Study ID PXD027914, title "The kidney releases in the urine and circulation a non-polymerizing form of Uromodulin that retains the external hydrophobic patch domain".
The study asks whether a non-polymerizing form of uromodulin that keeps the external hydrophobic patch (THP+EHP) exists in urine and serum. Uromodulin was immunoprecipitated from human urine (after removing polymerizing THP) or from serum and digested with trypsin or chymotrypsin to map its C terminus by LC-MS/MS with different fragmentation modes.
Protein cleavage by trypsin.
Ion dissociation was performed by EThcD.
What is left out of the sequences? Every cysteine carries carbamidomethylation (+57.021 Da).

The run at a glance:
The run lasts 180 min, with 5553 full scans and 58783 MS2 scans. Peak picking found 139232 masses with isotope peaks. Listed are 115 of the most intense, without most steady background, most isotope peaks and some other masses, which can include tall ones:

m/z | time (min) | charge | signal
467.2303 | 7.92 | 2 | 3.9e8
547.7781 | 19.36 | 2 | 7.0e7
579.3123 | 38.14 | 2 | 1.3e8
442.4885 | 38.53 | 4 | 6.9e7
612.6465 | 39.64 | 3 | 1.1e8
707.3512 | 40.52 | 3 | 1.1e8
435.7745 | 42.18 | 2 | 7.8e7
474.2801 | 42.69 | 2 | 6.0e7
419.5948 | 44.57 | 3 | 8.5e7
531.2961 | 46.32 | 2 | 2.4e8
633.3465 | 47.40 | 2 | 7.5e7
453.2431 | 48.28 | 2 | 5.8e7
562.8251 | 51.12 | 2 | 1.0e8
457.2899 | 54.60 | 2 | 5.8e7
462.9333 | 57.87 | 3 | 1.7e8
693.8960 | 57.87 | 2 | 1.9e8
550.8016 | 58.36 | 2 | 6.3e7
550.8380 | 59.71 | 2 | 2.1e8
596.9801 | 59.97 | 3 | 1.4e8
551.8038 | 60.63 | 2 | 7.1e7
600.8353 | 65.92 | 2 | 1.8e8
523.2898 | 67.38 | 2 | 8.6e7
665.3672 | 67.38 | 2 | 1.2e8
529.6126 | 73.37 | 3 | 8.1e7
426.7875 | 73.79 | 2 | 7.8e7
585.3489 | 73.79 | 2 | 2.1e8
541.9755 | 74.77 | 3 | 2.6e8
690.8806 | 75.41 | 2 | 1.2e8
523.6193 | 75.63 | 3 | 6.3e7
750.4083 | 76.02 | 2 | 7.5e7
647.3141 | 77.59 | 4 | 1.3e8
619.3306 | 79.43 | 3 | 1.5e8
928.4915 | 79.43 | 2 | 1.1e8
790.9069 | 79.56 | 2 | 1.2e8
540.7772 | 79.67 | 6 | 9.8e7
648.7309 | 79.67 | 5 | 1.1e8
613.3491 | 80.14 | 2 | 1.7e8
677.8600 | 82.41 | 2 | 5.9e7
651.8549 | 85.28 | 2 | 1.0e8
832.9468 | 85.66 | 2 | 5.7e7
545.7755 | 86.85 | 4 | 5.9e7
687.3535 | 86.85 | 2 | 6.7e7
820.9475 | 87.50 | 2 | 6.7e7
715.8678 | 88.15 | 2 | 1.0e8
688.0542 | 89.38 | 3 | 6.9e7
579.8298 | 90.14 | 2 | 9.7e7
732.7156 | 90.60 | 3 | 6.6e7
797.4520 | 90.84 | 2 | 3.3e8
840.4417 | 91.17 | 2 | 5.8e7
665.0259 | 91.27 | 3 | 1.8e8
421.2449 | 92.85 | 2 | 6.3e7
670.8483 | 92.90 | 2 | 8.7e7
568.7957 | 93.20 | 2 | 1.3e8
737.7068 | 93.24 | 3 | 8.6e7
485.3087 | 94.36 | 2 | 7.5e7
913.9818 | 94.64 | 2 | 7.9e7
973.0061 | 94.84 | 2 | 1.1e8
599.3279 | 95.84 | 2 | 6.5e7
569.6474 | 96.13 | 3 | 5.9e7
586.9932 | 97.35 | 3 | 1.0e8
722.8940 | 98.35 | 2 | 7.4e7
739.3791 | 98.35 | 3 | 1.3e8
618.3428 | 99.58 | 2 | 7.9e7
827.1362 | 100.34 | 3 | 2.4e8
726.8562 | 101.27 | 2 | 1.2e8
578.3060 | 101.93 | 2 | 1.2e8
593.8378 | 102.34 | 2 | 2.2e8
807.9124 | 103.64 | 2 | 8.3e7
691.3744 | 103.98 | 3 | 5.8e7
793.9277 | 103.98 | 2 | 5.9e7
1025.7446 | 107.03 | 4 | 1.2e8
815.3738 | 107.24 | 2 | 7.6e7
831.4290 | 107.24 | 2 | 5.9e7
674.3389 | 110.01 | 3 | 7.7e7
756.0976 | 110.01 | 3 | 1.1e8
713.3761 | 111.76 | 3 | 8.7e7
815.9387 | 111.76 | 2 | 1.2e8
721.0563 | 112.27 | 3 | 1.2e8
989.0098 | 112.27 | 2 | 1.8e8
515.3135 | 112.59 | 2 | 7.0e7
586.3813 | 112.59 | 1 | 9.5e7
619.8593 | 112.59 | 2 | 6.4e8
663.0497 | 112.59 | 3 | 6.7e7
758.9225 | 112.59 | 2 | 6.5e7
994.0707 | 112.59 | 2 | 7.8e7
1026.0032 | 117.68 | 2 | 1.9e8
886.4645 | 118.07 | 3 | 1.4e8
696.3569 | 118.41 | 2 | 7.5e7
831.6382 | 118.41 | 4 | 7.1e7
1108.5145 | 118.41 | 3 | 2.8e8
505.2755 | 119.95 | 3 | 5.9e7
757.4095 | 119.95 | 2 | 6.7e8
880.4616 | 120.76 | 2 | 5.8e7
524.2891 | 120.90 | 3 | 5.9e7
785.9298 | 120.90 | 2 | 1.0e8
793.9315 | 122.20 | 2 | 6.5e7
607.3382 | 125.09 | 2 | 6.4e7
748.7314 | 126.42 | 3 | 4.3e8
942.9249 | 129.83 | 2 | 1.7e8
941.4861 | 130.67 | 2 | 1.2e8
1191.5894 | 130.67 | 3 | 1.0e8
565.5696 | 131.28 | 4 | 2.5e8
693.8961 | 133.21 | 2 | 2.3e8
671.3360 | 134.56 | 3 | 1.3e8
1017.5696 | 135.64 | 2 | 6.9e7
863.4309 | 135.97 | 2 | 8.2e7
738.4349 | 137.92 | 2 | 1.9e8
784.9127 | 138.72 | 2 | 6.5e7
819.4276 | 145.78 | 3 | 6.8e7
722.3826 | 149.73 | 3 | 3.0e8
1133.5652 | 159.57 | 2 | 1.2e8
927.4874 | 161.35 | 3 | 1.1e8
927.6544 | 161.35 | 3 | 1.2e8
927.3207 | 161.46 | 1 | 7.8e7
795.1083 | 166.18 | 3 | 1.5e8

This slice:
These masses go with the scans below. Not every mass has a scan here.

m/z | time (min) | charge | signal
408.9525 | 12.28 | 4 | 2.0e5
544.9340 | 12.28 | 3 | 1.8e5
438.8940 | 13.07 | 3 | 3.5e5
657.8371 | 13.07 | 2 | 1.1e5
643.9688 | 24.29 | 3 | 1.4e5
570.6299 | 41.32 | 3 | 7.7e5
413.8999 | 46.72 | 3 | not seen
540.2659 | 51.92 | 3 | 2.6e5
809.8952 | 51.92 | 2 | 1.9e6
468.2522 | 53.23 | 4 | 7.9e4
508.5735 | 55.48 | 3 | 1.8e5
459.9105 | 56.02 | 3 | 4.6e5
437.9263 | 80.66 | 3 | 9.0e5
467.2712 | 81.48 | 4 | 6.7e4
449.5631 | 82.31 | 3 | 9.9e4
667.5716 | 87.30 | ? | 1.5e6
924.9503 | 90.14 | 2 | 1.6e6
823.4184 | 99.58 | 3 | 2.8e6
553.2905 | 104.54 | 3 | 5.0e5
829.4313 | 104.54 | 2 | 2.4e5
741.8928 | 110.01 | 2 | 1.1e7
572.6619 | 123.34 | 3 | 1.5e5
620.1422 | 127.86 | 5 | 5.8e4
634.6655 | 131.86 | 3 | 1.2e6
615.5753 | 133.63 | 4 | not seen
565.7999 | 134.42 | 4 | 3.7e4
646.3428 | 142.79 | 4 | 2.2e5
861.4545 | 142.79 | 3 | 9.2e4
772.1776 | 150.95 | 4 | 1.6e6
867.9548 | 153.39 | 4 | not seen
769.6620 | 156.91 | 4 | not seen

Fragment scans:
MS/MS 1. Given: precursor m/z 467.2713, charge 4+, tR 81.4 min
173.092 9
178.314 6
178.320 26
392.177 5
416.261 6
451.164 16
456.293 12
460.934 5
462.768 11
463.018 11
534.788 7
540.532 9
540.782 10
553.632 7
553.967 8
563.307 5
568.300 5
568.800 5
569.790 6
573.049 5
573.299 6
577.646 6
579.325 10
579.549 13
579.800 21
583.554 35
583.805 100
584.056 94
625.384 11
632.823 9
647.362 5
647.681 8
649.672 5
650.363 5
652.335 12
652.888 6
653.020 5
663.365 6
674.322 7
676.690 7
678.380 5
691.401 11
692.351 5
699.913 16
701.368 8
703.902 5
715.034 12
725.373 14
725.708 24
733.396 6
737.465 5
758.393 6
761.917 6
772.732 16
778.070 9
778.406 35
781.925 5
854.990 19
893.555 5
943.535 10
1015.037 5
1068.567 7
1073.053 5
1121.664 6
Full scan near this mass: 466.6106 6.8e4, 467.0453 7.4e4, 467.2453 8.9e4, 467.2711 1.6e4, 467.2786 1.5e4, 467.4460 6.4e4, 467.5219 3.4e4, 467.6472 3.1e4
Ions assigned: {"y3 +LQR": 416.261, "y4 +Y": 579.325, "y5 +A": 650.363, "z4": 563.307, "c12^2": 652.888, "c15^2 +YLQ": 854.990, "y6-H2O": 733.396, "prec-H2O^4": 462.768, "prec-NH3^4": 463.018}
Candidate: KPVHIENLALTAYLQR
Estimated confidence: 0.45
Other possibilities: KPVHLENLALTAYLQR [0.45]

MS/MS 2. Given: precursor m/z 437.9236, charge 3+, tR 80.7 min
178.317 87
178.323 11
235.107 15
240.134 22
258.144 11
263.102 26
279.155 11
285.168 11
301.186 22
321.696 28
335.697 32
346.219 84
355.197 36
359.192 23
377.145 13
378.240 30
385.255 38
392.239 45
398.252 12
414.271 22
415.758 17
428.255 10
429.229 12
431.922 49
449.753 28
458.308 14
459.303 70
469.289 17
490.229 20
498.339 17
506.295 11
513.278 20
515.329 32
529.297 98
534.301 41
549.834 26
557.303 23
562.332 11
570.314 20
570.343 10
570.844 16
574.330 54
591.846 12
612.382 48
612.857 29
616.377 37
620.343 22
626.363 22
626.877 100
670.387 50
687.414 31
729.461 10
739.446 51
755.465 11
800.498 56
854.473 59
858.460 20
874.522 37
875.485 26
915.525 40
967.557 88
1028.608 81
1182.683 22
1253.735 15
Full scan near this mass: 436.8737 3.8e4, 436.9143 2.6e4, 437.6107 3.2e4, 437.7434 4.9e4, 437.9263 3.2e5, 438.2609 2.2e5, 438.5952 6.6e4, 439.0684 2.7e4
Ions assigned: {"y3 +GPK": 301.186, "y4 +L": 414.271, "y5 +D": 529.297, "y6^2 +L": 321.696, "y7 +L": 755.465, "y7^2": 378.240, "y10^2 +RLD": 570.343, "z3 +GPK": 285.168, "z4 +L": 398.252, "z5 +D": 513.278, "z6 +L": 626.363, "z7 +L": 739.446, "z8 +D": 854.473, "z9 +L": 967.557, "z10^2 +R": 562.332, "z11^2 +T": 612.857, "b5": 557.303, "b5^2": 279.155, "b6 +L": 670.387, "b6^2": 335.697, "b7^2 +L": 392.239, "b8^2 +D": 449.753, "b9^2 +L": 506.295, "c3 +ATR": 346.219, "c4 +L": 459.303, "c5 +D": 574.330, "c6 +L": 687.414, "c7 +L": 800.498, "c8 +D": 915.525, "c9 +L": 1028.608, "c11 +GP": 1182.683, "c11^2": 591.846, "prec-H2O^3": 431.922}
Candidate: ATRLDLLDLGPK
Estimated confidence: 0.45
Other possibilities: ATRIDLLDLGPK [0.45]

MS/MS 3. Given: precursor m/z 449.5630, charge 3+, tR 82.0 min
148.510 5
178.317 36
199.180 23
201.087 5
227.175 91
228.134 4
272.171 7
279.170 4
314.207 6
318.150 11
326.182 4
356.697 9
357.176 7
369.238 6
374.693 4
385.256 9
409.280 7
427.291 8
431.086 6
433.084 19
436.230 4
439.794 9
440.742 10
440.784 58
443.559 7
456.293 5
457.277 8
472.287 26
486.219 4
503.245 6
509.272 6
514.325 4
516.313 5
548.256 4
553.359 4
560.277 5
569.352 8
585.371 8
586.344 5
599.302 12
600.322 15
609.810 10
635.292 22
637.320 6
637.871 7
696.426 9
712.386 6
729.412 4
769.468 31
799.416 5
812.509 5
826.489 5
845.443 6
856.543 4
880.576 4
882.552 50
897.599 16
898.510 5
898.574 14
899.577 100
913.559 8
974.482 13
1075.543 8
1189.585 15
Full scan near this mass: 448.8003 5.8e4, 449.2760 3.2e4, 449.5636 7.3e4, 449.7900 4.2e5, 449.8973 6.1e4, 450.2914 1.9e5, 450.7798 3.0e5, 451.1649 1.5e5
Ions assigned: {"y4": 548.256, "y5 +S": 635.292, "y5^2": 318.150, "y6^2 +L": 374.693, "y9^2 +EEI": 560.277, "y10^2 +V": 609.810, "z7": 845.443, "z8 +E": 974.482, "z11^2 +AVE": 637.320, "b3 +GAV": 228.134, "b4 +E": 357.176, "b5 +E": 486.219, "b6 +I": 599.302, "b7 +L": 712.386, "b8 +S": 799.416, "c5": 503.245, "c7 +IL": 729.412, "c10 +SVC": 1075.543, "c11 +N": 1189.585, "prec-H2O^3": 443.559}
Candidate: GAVEEILSVCNR
Estimated confidence: 0.99
Probably mixed in: LLSISLPR (2+, m/z 449.79): b2 227.175, y2 272.171, b3 314.207, y3 385.256, b4 427.291, y4 472.287, b5 514.325, y5 585.371

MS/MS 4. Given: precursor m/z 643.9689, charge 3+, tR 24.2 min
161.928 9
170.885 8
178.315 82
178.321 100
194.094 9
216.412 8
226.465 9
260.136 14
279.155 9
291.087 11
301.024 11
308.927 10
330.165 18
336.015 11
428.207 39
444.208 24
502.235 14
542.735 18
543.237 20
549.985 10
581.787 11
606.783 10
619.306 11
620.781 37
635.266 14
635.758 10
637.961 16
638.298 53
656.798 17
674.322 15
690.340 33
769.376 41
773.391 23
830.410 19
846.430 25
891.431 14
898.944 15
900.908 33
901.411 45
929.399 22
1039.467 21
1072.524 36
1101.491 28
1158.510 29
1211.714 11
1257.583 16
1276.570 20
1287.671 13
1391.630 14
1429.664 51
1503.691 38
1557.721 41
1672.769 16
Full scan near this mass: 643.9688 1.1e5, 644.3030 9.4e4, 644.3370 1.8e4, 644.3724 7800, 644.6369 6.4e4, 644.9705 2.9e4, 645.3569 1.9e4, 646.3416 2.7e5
Ions assigned: {"y5": 619.306, "y6 +A": 690.340, "y8 +GV": 846.430, "z2 +EK": 260.136, "z4 +QN": 502.235, "z6 +AT": 674.322, "z7 +V": 773.391, "z8 +G": 830.410, "z12": 1276.570, "z14 +LN": 1503.691, "b9^2": 542.735, "b11^2 +GV": 620.781, "c3 +ICH": 428.207, "c6 +LNN": 769.376, "c7 +C": 929.399, "c9 +AT": 1101.491, "c10 +G": 1158.510, "c11 +V": 1257.583, "c13 +AT": 1429.664, "c14 +Q": 1557.721, "c16^2 +NE": 900.908, "prec-H2O^3": 637.961, "b9^2 iso1": 543.237, "c16^2 iso1": 901.411}
Candidate: ICHLNNCATGVATQNEK
Estimated confidence: 0.99

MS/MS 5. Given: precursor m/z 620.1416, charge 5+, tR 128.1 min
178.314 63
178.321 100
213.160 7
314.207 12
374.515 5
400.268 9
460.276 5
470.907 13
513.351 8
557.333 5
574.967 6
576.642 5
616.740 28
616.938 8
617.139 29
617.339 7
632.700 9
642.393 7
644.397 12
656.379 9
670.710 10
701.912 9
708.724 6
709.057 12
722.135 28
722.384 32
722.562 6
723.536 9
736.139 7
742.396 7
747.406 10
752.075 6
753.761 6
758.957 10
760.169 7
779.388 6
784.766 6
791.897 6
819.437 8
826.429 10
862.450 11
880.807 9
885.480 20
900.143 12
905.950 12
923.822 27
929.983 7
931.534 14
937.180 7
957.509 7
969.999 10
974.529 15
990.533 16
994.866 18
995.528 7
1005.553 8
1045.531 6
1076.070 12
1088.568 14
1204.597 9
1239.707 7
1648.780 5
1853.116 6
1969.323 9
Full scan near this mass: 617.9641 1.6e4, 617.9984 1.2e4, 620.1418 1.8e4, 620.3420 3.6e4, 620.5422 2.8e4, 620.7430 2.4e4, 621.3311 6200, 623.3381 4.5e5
Ions assigned: {"y20^3": 752.075, "y23^3 +TWL": 885.480, "z4": 400.268, "z5 +L": 513.351, "z6 +E": 642.393, "z12^2": 644.397, "z13^2 +D": 701.912, "z18^2": 1005.553, "z18^3": 670.710, "z19^3 +N": 708.724, "b2 +VL": 213.160, "b3 +T": 314.207, "b8": 957.509, "c4": 460.276, "c6 +TW": 747.406, "c8 +LN": 974.529, "c9 +N": 1088.568, "c13^2": 791.897, "c15^2 +ID": 905.950, "c16^2 +K": 969.999, "c18^2 +LV": 1076.070, "c21^3 +AHP": 819.437, "c22^3 +E": 862.450, "c23^3 +L": 900.143, "c24^3 +A": 923.822, "prec-NH3^5": 616.740, "prec-NH3^5 iso1": 616.938, "prec-NH3^5 iso2": 617.139, "prec-NH3^5 iso3": 617.339, "z19^3 iso1": 709.057}
Candidate: VLTETWLNNDELHIDKLVAHPELAVVK
Estimated confidence: 0.99

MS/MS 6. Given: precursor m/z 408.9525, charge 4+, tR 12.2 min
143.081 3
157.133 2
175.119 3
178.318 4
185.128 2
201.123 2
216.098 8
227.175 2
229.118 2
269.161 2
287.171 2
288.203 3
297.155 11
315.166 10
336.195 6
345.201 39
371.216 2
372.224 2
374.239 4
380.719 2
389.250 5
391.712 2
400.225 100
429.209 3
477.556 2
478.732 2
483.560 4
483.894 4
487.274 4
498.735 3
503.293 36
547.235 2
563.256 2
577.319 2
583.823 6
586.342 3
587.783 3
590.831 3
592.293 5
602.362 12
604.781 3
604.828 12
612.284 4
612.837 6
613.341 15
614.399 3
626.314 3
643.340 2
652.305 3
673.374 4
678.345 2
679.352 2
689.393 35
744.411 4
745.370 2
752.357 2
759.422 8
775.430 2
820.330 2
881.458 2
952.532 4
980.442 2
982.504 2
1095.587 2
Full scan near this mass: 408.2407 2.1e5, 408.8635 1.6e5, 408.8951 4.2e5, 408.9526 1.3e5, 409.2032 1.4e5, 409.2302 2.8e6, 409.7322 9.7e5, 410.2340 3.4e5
Ions assigned: {"y12^3": 483.560, "z8^2": 478.732, "z10^2 +AF": 587.783, "z11^2 +E": 652.305, "b2 +AL": 185.128, "c6": 678.345, "c13^2": 752.357, "a2": 157.133, "y12^3 iso1": 483.894}
Candidate: ALEEAFDKSDKHDK
Estimated confidence: 0.90

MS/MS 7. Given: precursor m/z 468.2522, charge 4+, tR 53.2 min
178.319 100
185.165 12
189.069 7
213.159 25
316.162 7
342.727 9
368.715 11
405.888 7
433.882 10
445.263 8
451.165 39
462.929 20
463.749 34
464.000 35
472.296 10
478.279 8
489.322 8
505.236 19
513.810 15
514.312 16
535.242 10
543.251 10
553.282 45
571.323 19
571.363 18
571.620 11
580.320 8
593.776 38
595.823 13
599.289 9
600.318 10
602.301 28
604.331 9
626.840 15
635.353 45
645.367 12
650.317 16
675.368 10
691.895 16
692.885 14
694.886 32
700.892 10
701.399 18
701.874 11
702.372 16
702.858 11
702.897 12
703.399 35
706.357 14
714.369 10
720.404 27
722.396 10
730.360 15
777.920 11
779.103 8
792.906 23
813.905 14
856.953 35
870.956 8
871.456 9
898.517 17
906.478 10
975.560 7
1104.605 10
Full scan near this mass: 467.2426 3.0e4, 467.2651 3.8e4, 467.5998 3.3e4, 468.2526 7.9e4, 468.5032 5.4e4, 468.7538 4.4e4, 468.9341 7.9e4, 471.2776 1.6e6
Ions assigned: {"y5": 505.236, "y10^2": 543.251, "y11^2 +T": 593.776, "y12^2 +L": 650.317, "y12^3": 433.882, "y16^2": 871.456, "z6": 602.301, "z7 +Q": 730.360, "z10^2 +SHD": 535.242, "z15^2": 813.905, "b4": 472.296, "b5 +V": 571.363, "b6^2 +L": 342.727, "b11^2": 626.840, "c4": 489.322, "c9^2": 513.810, "c10^2 +D": 571.323, "c11^2 +Q": 635.353, "c12^2 +L": 691.895, "c13^2 +G": 720.404, "c14^2 +D": 777.920, "c16^2 +TG": 856.953, "y3-NH3": 316.162, "prec-H2O^4": 463.749, "prec-NH3^4": 464.000, "internal VL-CO": 185.165, "internal VL": 213.159, "c9^2 iso1": 514.312}
Candidate: KVLMVLTSHDQLGDTGR
Estimated confidence: 0.99

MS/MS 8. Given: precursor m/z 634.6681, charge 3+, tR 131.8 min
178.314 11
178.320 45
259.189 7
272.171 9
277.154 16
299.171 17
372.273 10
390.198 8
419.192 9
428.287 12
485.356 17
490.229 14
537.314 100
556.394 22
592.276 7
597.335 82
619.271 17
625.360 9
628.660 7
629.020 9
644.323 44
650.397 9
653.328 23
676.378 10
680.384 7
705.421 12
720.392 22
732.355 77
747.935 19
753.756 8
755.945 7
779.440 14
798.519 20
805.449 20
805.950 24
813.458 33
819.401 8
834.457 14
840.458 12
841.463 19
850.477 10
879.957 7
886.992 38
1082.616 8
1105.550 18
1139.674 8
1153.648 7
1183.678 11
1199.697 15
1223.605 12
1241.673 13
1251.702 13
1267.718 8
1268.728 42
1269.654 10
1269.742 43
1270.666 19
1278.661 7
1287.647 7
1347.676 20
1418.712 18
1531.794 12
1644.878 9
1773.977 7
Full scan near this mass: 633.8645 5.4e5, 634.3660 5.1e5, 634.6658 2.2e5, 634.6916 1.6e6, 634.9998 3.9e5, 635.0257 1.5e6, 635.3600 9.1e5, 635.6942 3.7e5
Ions assigned: {"y5": 597.335, "y5^2": 299.171, "y8 +GSV": 840.458, "z6": 680.384, "c4": 390.198, "c6 +AM": 592.276, "c8 +LN": 819.401, "c12": 1223.605, "b13-H2O": 1287.647, "c14-H": 1418.712, "prec-H2O^3": 628.660}
Candidate: VGESAMLNFIGSVPPVER
Estimated confidence: 0.90

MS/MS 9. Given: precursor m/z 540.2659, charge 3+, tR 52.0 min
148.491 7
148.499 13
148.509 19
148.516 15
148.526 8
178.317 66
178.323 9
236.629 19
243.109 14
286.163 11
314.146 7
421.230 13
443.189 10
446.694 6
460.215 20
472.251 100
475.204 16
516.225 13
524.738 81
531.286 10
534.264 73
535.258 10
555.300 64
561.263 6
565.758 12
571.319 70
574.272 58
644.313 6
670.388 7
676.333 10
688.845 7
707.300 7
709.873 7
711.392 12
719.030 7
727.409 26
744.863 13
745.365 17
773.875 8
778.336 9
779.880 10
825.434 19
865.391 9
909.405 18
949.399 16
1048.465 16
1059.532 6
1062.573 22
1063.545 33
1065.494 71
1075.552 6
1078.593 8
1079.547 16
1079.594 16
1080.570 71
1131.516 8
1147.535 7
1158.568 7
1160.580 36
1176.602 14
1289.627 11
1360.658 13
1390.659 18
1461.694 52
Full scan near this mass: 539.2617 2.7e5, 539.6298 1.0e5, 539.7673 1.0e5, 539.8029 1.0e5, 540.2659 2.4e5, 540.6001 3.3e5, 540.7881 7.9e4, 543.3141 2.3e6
Ions assigned: {"y4": 472.251, "y4^2": 236.629, "y5 +V": 571.319, "y5^2": 286.163, "y6 +V": 670.388, "y7 +G": 727.409, "y8^2 +N": 421.230, "y10 +YA": 1075.552, "y11 +T": 1176.602, "y13^2 +AE": 688.845, "z5": 555.300, "z7 +GV": 711.392, "z8 +N": 825.434, "z10 +YA": 1059.532, "z11 +T": 1160.580, "z12 +E": 1289.627, "z13 +A": 1360.658, "z14^2 +Q": 744.863, "b2 +NQ": 243.109, "b3 +A": 314.146, "b4 +E": 443.189, "b6 +TY": 707.300, "b7 +A": 778.336, "b9 +NG": 949.399, "b10 +V": 1048.465, "b11 +V": 1147.535, "c4": 460.215, "c5 +T": 561.263, "c8 +YAN": 909.405, "c10 +GV": 1065.494, "c13 +VPE": 1390.659, "c14 +A": 1461.694, "prec-H2O^3": 534.264, "z14^2 iso1": 745.365}
Candidate: NQAETYANGVVPEAR
Estimated confidence: 0.99

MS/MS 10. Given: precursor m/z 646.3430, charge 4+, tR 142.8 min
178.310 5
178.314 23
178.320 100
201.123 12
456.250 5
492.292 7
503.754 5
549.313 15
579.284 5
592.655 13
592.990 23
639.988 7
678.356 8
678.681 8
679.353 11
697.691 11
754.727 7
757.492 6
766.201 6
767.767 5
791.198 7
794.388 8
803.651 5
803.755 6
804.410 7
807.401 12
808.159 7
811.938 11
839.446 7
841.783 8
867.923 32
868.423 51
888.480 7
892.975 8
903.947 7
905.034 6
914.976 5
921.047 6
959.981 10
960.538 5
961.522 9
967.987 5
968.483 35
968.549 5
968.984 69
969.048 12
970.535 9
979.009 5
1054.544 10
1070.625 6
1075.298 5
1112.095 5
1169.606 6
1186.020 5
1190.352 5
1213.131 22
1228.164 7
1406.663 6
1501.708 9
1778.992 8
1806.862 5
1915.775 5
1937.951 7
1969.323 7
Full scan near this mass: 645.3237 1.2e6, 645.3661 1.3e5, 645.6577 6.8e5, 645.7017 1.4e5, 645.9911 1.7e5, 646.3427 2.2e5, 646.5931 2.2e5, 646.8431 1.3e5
Ions assigned: {"y4": 492.292, "y5 +G": 549.313, "y6 +E": 678.356, "y7 +E": 807.401, "z21^2": 1112.095, "z22^2 +D": 1169.606, "b17^2": 888.480, "b17^3": 592.655, "b19^3 +EE": 678.681, "b20^3 +G": 697.691, "c8^2": 456.250, "c15^2": 811.938, "c20^2": 1054.544, "c23^2 +GIF": 1213.131, "a2": 201.123, "b17^3 iso1": 592.990}
Candidate: LDDKVVHSADLIALDAVEEGGIFR
Estimated confidence: 0.90

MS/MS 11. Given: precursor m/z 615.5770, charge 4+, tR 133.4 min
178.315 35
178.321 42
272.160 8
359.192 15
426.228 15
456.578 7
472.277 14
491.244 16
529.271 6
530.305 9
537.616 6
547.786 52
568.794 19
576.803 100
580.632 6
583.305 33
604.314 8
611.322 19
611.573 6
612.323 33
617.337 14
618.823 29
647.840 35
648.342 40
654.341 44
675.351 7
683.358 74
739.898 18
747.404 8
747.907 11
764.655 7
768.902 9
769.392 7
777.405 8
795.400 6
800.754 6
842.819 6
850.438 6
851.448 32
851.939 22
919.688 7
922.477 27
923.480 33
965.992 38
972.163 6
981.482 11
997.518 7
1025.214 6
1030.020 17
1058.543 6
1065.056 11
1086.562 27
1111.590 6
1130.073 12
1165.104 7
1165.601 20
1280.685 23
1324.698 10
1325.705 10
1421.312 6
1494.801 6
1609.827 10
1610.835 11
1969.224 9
Ions assigned: {"y11^2": 576.803, "y12^2 +A": 612.323, "y13^2 +A": 647.840, "y14^2 +A": 683.358, "y15^2 +L": 739.898, "y16 +M": 1609.827, "y20^2": 997.518, "z5": 530.305, "z6 +S": 617.337, "z8 +HP": 851.448, "z8^2": 426.228, "z11^2 +GLD": 568.794, "z12^2 +A": 604.314, "z14^2 +AA": 675.351, "z23^2": 1165.104, "b8": 850.438, "b9 +M": 981.482, "b9^2": 491.244, "b10^2 +L": 547.786, "b11 +A": 1165.601, "b11^2": 583.305, "b12^2 +A": 618.823, "b13^2 +A": 654.341, "c10": 1111.590, "c13 +AAA": 1324.698, "c15 +GL": 1494.801, "c15^2": 747.907, "c18^2 +DHP": 922.477, "c19^2 +S": 965.992, "c20^2 +Q": 1030.020, "c21^2 +L": 1086.562, "c22^2 +S": 1130.073, "c23^3 +A": 777.405, "internal LSA": 272.160, "y13^2 iso1": 648.342, "c13 iso1": 1325.705, "y16 iso1": 1610.835}
Candidate: NTLHALAEMLAAAGLDHPSQLSAK
Estimated confidence: 0.90

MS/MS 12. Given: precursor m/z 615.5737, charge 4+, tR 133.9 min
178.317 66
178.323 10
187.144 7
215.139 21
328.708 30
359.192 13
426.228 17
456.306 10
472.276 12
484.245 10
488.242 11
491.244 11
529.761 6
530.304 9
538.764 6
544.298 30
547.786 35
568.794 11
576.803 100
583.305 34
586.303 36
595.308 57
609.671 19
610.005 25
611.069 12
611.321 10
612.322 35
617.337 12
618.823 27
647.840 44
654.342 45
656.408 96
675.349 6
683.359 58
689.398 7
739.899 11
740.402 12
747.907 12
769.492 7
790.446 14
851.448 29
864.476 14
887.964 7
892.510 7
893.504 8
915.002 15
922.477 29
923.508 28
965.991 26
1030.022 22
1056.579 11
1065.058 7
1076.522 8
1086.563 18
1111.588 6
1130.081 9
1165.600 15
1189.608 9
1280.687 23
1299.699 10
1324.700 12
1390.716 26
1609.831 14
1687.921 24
The same precursor as scan 11. Recurring here: that scan's y15^2, y16, z5, z6, z8, z8^2, z11^2 and z14^2.
Ions assigned: {"y11^2": 576.803, "y12^2 +A": 612.322, "y13^2 +A": 647.840, "y14^2 +A": 683.359, "y15^2 +L": 739.899, "y16 +M": 1609.831, "z5": 530.304, "z6 +S": 617.337, "z8 +HP": 851.448, "z8^2": 426.228, "z11^2 +GLD": 568.794, "z14^2 +AAA": 675.349, "b9^2": 491.244, "b10^2 +L": 547.786, "b11 +A": 1165.600, "b11^2": 583.305, "b12^2 +A": 618.823, "b13^2 +A": 654.342, "c10": 1111.588, "c13 +AAA": 1324.700, "c15^2 +GL": 747.907, "c18^2 +DHP": 922.477, "c19^2 +S": 965.991, "c20^2 +Q": 1030.022, "c21^2 +L": 1086.563, "c22^2 +S": 1130.081, "prec-H2O^4": 611.069, "prec-NH3^4": 611.321, "y15^2 iso1": 740.402}
Candidate: NTLHALAEMLAAAGLDHPSQLSAK
Estimated confidence: 0.99
Probably mixed in: TLPAFAATDSTLPSALLR (3+, m/z 615.68): b2 215.139, y6 656.408, y7 769.492, b11 1076.522, b12 1189.608

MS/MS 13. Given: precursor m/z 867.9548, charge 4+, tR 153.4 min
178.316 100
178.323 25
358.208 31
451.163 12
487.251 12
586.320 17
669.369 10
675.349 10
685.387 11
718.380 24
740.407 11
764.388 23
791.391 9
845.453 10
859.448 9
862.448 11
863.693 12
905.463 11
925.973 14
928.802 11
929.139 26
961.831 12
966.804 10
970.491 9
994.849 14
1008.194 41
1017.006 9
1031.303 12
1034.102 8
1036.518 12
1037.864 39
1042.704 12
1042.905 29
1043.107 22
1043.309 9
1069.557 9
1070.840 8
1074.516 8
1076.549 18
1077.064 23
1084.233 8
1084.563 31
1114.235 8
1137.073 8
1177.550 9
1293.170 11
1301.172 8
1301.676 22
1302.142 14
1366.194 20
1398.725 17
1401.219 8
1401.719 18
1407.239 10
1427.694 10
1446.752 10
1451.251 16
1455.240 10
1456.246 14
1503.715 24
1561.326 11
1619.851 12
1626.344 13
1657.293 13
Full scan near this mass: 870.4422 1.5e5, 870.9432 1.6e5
Ions assigned: {"y3 +NPK": 358.208, "y4 +E": 487.251, "y5 +V": 586.320, "y6 +V": 685.387, "z6": 669.369, "z7 +A": 740.407, "z17^2": 925.973, "z27^2": 1455.240, "z28^3 +L": 1008.194, "z29^2 +V": 1561.326, "z30^3 +E": 1084.233, "b26^3": 928.802, "b27^3 +V": 961.831, "b28^3 +V": 994.849, "b29^3 +E": 1037.864, "c6": 675.349, "c8 +GI": 845.453, "c15": 1619.851, "c24^2": 1301.172, "c26^2 +EA": 1401.219, "prec-NH3^4": 863.693, "b26^3 iso1": 929.139, "z30^3 iso1": 1084.563, "c24^2 iso1": 1301.676, "c26^2 iso1": 1401.719}
Candidate: MAEVLNGIRPTLSYGDFGHVDLVVEAVVENPK
Estimated confidence: 0.99

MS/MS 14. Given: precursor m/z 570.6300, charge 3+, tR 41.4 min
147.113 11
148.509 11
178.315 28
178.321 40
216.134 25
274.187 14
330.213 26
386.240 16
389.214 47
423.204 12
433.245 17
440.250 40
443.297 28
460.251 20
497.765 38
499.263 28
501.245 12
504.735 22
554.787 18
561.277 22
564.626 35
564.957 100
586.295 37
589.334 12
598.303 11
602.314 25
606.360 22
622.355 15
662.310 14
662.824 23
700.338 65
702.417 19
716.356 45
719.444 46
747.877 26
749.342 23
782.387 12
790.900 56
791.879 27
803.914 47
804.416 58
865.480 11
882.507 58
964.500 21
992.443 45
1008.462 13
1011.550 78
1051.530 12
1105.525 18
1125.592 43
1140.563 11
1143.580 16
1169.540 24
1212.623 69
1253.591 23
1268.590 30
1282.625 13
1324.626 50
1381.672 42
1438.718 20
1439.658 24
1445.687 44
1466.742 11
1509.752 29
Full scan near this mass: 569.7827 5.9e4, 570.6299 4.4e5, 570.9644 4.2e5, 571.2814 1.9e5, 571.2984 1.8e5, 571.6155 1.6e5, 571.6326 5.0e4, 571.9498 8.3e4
Ions assigned: {"y1 +K": 147.113, "y4 +PAA": 386.240, "y6 +SE": 602.314, "y7 +N": 716.356, "y8^2 +E": 423.204, "y9 +Y": 1008.462, "y9^2": 504.735, "y10^2 +I": 561.277, "y13^2 +PLY": 747.877, "z5": 499.263, "z6 +S": 586.295, "z7 +N": 700.338, "z9 +YE": 992.443, "z10 +I": 1105.525, "z11 +Y": 1268.590, "z12 +L": 1381.672, "z14^2 +KP": 803.914, "b2 +SK": 216.134, "b5 +PLY": 589.334, "b6 +I": 702.417, "b7 +Y": 865.480, "b7^2": 433.245, "b8^2 +E": 497.765, "b9^2 +N": 554.787, "b10^2 +S": 598.303, "b11^2 +E": 662.824, "b14^2 +PAA": 782.387, "c3 +SKP": 330.213, "c4 +L": 443.297, "c5 +Y": 606.360, "c6 +I": 719.444, "c7 +Y": 882.507, "c8 +E": 1011.550, "c9 +N": 1125.592, "c10 +S": 1212.623, "c12 +EP": 1438.718, "c13 +A": 1509.752, "c14^2 +A": 790.900, "prec-H2O^3": 564.626, "prec-NH3^3": 564.957, "z14^2 iso1": 804.416}
Candidate: SKPLYIYENSEPAAK
Estimated confidence: 0.99

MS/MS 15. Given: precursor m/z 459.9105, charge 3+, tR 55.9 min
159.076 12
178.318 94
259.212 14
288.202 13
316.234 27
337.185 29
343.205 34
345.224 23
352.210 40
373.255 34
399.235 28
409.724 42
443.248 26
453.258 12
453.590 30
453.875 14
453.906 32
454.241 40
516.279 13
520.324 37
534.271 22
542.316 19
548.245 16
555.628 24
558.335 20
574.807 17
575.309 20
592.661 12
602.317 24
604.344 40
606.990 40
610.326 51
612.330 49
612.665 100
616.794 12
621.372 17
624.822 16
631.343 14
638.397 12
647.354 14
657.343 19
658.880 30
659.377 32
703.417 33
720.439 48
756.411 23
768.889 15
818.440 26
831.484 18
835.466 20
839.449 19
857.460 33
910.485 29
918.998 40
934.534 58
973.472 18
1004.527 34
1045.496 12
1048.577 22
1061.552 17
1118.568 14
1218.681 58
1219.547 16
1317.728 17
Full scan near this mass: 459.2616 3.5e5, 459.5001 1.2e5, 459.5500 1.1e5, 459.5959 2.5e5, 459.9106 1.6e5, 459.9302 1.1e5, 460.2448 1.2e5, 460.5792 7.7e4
Ions assigned: {"y9^2": 574.807, "y10^2 +A": 610.326, "z7": 831.484, "z10^2 +AWD": 602.317, "b2 +GT": 159.076, "c5": 548.245, "c9": 973.472, "c11^2 +FK": 624.822, "prec-H2O^3": 453.906, "prec-H2O^3 iso1": 454.241, "y9^2 iso1": 575.309}
Candidate: GTAWDQSPIFKK
Estimated confidence: 0.45
Other possibilities: GTAWDQSPLFKK [0.45]

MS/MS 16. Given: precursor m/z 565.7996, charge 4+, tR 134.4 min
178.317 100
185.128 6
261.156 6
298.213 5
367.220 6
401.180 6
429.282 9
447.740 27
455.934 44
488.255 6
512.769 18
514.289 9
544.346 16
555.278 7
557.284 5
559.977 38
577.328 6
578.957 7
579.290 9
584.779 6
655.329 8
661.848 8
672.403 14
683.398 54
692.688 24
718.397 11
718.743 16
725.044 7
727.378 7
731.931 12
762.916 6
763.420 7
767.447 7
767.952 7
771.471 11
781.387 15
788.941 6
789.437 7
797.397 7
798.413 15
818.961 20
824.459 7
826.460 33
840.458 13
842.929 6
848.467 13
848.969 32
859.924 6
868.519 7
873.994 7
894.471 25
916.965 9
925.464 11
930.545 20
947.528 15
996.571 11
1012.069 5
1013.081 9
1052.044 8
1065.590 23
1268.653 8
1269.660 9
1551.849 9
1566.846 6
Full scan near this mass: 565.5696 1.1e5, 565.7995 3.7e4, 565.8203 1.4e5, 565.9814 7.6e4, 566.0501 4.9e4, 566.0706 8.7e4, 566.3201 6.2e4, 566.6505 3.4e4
Ions assigned: {"y9^2": 584.779, "y14^3": 555.278, "y15^3 +A": 578.957, "y18^3 +LDL": 692.688, "z5": 577.328, "z15^2": 859.924, "z19^3": 725.044, "b2 +AL": 185.128, "b3 +L": 298.213, "c10": 996.571, "c14^2": 762.916, "c15^2 +C": 842.929, "c19^2": 1052.044, "y15^3 iso1": 579.290, "c14^2 iso1": 763.420}
Candidate: ALLDLAAPDVLFMHCLPAHR
Estimated confidence: 0.80
Other possibilities: ALLDIAAPDVLFMHCLPAHR [0.10]
Probably mixed in: QLLGDPDSVVQGLLNK (3+, m/z 565.98): y2 261.156, y5 544.346, y6 672.403, y7 771.471, b9 925.464

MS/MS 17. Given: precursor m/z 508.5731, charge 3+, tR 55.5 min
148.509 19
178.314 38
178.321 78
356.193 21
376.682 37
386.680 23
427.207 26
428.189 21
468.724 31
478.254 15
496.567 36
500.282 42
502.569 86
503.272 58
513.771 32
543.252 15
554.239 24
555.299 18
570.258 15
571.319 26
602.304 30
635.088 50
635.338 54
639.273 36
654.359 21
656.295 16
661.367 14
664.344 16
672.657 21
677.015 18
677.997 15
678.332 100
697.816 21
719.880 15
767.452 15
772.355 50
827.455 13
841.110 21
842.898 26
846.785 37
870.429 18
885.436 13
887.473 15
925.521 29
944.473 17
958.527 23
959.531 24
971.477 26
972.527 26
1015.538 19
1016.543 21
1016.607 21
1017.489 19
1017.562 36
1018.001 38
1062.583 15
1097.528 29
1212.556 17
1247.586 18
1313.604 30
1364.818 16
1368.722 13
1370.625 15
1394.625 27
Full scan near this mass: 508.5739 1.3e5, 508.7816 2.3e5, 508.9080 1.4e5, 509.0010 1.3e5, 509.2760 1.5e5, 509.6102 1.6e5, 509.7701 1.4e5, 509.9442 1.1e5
Ions assigned: {"y4": 570.258, "y6 +TT": 772.355, "y6^2": 386.680, "y7 +L": 885.436, "z4": 554.239, "z9": 1097.528, "z10 +D": 1212.556, "z11 +T": 1313.604, "z12 +G": 1370.625, "b6": 639.273, "b7^2 +L": 376.682, "b8^2 +T": 427.207, "c4": 428.189, "c6 +EV": 656.295, "c8 +LT": 870.429, "c9 +T": 971.477, "c11 +FE": 1247.586, "c12 +M(+15.99)": 1394.625, "c12^2": 697.816, "b9-H2O^2": 468.724, "prec-H2O^3": 502.569}
Candidate: HGTDEVLTTFEM(+15.99)K
Estimated confidence: 0.50
Other possibilities: HGTDEVITTFEM(+15.99)K [0.50]

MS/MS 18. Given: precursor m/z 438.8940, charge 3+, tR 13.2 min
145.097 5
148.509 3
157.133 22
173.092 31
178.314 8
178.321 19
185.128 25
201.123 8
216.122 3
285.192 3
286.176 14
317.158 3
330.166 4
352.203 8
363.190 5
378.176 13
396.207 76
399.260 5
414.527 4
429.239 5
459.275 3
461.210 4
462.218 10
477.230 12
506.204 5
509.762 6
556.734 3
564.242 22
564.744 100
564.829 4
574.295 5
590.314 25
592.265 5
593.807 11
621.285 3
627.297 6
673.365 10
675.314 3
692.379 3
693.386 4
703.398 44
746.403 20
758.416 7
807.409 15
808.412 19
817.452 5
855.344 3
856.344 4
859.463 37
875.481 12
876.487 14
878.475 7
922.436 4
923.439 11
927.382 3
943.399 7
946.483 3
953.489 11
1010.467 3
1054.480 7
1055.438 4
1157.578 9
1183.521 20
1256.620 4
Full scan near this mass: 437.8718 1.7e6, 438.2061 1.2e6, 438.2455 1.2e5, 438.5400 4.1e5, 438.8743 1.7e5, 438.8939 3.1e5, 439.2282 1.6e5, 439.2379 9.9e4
Ions assigned: {"y10^2": 509.762, "y12^2 +PA": 593.807, "y12^3": 396.207, "z2 +GR": 216.122, "z3 +F": 363.190, "z6 +RPG": 673.365, "c11": 953.489, "c13 +FG": 1157.578, "z9+H": 946.483}
Candidate: GAPAGSGQRPGFGR
Estimated confidence: 0.90
Probably mixed in: TAILSNEK (2+, m/z 438.25): b2 173.092, b3 286.176, b4 399.260, y4 477.230, y5 590.314, y6 703.398

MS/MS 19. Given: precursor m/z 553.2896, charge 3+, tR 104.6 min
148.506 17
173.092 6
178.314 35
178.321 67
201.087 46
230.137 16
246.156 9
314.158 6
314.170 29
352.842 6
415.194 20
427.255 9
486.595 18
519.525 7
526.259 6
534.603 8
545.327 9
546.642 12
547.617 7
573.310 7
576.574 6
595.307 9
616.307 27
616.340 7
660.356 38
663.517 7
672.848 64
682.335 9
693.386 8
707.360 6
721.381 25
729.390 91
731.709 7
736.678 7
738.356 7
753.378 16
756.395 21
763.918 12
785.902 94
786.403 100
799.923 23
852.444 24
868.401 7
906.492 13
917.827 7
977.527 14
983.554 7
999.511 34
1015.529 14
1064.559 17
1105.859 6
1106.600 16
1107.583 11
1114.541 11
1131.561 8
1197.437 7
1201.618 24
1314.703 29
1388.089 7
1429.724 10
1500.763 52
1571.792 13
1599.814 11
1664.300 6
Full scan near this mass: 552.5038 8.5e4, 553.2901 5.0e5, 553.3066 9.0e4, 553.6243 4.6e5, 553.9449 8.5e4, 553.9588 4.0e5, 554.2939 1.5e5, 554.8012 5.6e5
Ions assigned: {"y2 +AR": 246.156, "y9": 1015.529, "y11^2 +TD": 616.307, "y12^2 +I": 672.848, "y13^2 +I": 729.390, "y13^3": 486.595, "z2 +AR": 230.137, "z5 +HLD": 595.307, "z6 +S": 682.335, "z7 +A": 753.378, "z8 +V": 852.444, "z9 +F": 999.511, "z10 +D": 1114.541, "z13^2 +IIT": 721.381, "z14^2 +E": 785.902, "b2 +AE": 201.087, "b3 +I": 314.170, "b4 +I": 427.255, "c5": 545.327, "c6 +D": 660.356, "c8 +FV": 906.492, "c9 +A": 977.527, "c10 +S": 1064.559, "c11 +H": 1201.618, "c12 +L": 1314.703, "c13 +D": 1429.724, "c14 +A": 1500.763, "a2": 173.092, "prec-NH3^3": 547.617, "z14^2 iso1": 786.403}
Candidate: AEIITDFVASHLDAR
Estimated confidence: 0.99

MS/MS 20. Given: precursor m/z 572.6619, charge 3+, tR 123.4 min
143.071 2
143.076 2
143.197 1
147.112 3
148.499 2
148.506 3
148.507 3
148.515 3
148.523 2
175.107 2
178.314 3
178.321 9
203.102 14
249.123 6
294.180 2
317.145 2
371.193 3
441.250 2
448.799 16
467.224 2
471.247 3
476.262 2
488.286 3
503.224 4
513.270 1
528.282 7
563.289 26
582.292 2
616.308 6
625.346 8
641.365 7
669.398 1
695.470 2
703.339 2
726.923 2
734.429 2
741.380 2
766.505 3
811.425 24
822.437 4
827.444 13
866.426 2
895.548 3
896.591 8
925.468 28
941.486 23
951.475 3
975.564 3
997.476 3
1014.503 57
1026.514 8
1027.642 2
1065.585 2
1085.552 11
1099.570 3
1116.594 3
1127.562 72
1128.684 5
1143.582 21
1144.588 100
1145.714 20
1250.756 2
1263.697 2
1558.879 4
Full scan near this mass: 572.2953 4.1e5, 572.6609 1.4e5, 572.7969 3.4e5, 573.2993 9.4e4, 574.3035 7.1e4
Ions assigned: {"y13^2": 734.429, "z6": 695.470, "z7 +A": 766.505, "z8 +E": 895.548, "z11 +LIE": 1250.756, "z12^2 +S": 669.398, "b2 +TF": 249.123, "c4": 467.224, "c7 +LIE": 822.437, "c8 +E": 951.475, "c11 +ALK": 1263.697, "c14 +VPV": 1558.879}
Candidate: TFNSLIEEALKVPVR
Estimated confidence: 0.90
Probably mixed in: TTNWLSFFK (2+, m/z 572.30): y1 147.112, b2 203.102, y2 294.180, b3 317.145, y3 441.250, b4 503.224, y4 528.282, b5 616.308, y5 641.365, b6 703.339, y6 827.444, y7 941.486, b8 997.476

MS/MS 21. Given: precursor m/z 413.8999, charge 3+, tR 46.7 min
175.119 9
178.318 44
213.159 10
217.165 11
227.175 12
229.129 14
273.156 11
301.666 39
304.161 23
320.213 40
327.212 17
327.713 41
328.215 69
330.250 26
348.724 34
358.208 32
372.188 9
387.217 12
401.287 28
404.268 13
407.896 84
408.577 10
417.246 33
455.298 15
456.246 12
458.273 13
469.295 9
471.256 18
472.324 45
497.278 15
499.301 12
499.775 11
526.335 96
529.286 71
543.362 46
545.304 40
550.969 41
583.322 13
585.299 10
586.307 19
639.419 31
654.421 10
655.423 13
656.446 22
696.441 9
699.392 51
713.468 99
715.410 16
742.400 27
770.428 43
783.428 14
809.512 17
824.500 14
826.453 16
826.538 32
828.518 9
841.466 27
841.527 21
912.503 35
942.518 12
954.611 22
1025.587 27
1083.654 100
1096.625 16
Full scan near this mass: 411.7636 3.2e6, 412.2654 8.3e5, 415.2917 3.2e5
Ions assigned: {"y9^2": 499.775, "z5": 499.301, "z7 +FH": 783.428, "z8^2 +Q": 456.246, "c4": 458.273, "c6 +FH": 742.400, "c8 +LS": 942.518, "prec-H2O^3": 407.896}
Candidate: QIAQFHLSAPK
Estimated confidence: 0.90
Probably mixed in: KALAAALGQIER (3+, m/z 414.25): y1 175.119, y2 304.161, y3 417.246, b5 455.298, b6 526.335, y4 545.304, b7 639.419, b8 696.441, y6 715.410, b9 824.500

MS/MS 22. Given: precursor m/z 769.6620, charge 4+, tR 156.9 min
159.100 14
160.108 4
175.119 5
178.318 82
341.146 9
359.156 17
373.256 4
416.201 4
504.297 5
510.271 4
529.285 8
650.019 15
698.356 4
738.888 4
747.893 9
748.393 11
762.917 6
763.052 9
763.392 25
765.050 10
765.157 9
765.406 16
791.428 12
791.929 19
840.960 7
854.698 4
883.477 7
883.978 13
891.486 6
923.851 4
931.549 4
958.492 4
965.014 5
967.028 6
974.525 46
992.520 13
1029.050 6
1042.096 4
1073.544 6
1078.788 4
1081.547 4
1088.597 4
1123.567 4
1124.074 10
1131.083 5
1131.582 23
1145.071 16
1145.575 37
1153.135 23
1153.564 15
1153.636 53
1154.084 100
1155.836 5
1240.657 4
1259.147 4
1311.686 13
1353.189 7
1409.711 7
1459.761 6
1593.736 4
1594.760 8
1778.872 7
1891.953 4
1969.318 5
Ions assigned: {"y1 +R": 175.119, "y13^2": 762.917, "y14^2 +G": 791.428, "y15^2 +V": 840.960, "y16^2 +T": 891.486, "y17^2 +F": 965.014, "y19^2 +GA": 1029.050, "z1 +R": 159.100, "z16^2": 883.477, "z18^2 +AF": 992.520, "z26^2": 1409.711, "b9^2": 510.271, "b13^2": 698.356, "b14^2 +V": 747.893, "c3 +KLN": 373.256, "c4 +M": 504.297, "c12": 1311.686, "c27^2": 1459.761, "b14-H2O^2": 738.888, "b21-H2O^2": 1123.567, "b21-NH3^2": 1124.074, "prec-H2O^4": 765.157, "prec-NH3^4": 765.406, "b14^2 iso1": 748.393, "y14^2 iso1": 791.929, "z16^2 iso1": 883.978}
Candidate: KLNMGSQFLGAFTVGDQLLWGAAEPLRR
Estimated confidence: 0.45
Other possibilities: KLNMGSQFIGAFTVGDQLLWGAAEPLRR [0.45]

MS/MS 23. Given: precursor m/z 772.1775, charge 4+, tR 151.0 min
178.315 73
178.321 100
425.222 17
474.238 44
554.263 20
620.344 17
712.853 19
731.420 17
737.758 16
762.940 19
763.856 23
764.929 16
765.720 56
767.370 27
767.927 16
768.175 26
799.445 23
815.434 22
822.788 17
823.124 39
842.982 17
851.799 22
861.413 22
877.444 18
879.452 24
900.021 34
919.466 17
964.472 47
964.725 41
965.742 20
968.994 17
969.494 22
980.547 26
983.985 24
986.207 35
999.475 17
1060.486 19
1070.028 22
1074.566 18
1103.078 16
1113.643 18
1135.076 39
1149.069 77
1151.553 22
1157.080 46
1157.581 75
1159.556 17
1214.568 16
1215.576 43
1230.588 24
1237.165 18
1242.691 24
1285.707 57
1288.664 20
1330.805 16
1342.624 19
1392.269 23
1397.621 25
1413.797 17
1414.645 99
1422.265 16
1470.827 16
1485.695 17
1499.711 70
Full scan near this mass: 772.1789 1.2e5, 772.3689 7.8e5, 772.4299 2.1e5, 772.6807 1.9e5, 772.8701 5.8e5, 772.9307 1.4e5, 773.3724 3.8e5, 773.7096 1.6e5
Ions assigned: {"y5": 620.344, "y8 +DAA": 877.444, "y17^2": 968.994, "z12": 1288.664, "z16^2": 879.452, "z23^2": 1237.165, "b14^2": 764.929, "b15^2 +R": 842.982, "b23^3": 822.788, "b24^3 +S": 851.799, "c16^2": 900.021, "c20^2": 1113.643, "c24^2": 1285.707, "c26^2 +LC": 1422.265, "c27^3 +L": 986.207, "prec-NH3^4": 767.927, "internal SLCL": 474.238, "prec-NH3^4 iso1": 768.175, "b23^3 iso1": 823.124, "y17^2 iso1": 969.494}
Candidate: MRVPLGVIGIIYESRPNVTIDAASLCLK
Estimated confidence: 0.90
Probably mixed in: ANQGLMEFVEMFK (2+, m/z 772.37): y3 425.222, y4 554.263, y8 1060.486, y10 1230.588, b12 1397.621

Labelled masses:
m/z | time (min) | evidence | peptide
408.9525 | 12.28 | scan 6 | ALEEAFDKSDKHDK
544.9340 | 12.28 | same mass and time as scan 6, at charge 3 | ALEEAFDKSDKHDK
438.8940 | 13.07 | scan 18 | GAPAGSGQRPGFGR
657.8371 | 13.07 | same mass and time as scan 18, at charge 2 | GAPAGSGQRPGFGR
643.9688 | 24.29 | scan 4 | ICHLNNCATGVATQNEK
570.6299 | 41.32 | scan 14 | SKPLYIYENSEPAAK
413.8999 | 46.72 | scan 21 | QIAQFHLSAPK
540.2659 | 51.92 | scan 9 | NQAETYANGVVPEAR
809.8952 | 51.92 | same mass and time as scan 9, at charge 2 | NQAETYANGVVPEAR
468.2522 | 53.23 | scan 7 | KVLMVLTSHDQLGDTGR
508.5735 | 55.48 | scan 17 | HGTDEVLTTFEM(+15.99)K (I or L uncertain)
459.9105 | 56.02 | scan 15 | GTAWDQSPIFKK (I or L uncertain)
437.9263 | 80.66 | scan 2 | ATRLDLLDLGPK (I or L uncertain)
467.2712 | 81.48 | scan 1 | KPVHIENLALTAYLQR (I or L uncertain)
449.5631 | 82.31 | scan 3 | GAVEEILSVCNR
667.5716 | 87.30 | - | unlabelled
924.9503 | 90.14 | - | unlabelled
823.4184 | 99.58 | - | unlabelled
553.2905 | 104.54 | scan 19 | AEIITDFVASHLDAR
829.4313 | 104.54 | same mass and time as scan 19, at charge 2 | AEIITDFVASHLDAR
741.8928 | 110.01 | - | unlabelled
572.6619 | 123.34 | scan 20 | TFNSLIEEALKVPVR
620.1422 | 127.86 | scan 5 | VLTETWLNNDELHIDKLVAHPELAVVK
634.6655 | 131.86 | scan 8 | VGESAMLNFIGSVPPVER
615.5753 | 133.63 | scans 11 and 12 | NTLHALAEMLAAAGLDHPSQLSAK
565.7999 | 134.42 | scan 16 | ALLDLAAPDVLFMHCLPAHR (I or L uncertain)
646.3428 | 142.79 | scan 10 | LDDKVVHSADLIALDAVEEGGIFR
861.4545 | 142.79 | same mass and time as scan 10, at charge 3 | LDDKVVHSADLIALDAVEEGGIFR
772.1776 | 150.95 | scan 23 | MRVPLGVIGIIYESRPNVTIDAASLCLK
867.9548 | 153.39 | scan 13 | MAEVLNGIRPTLSYGDFGHVDLVVEAVVENPK
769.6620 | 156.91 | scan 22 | KLNMGSQFLGAFTVGDQLLWGAAEPLRR (I or L uncertain)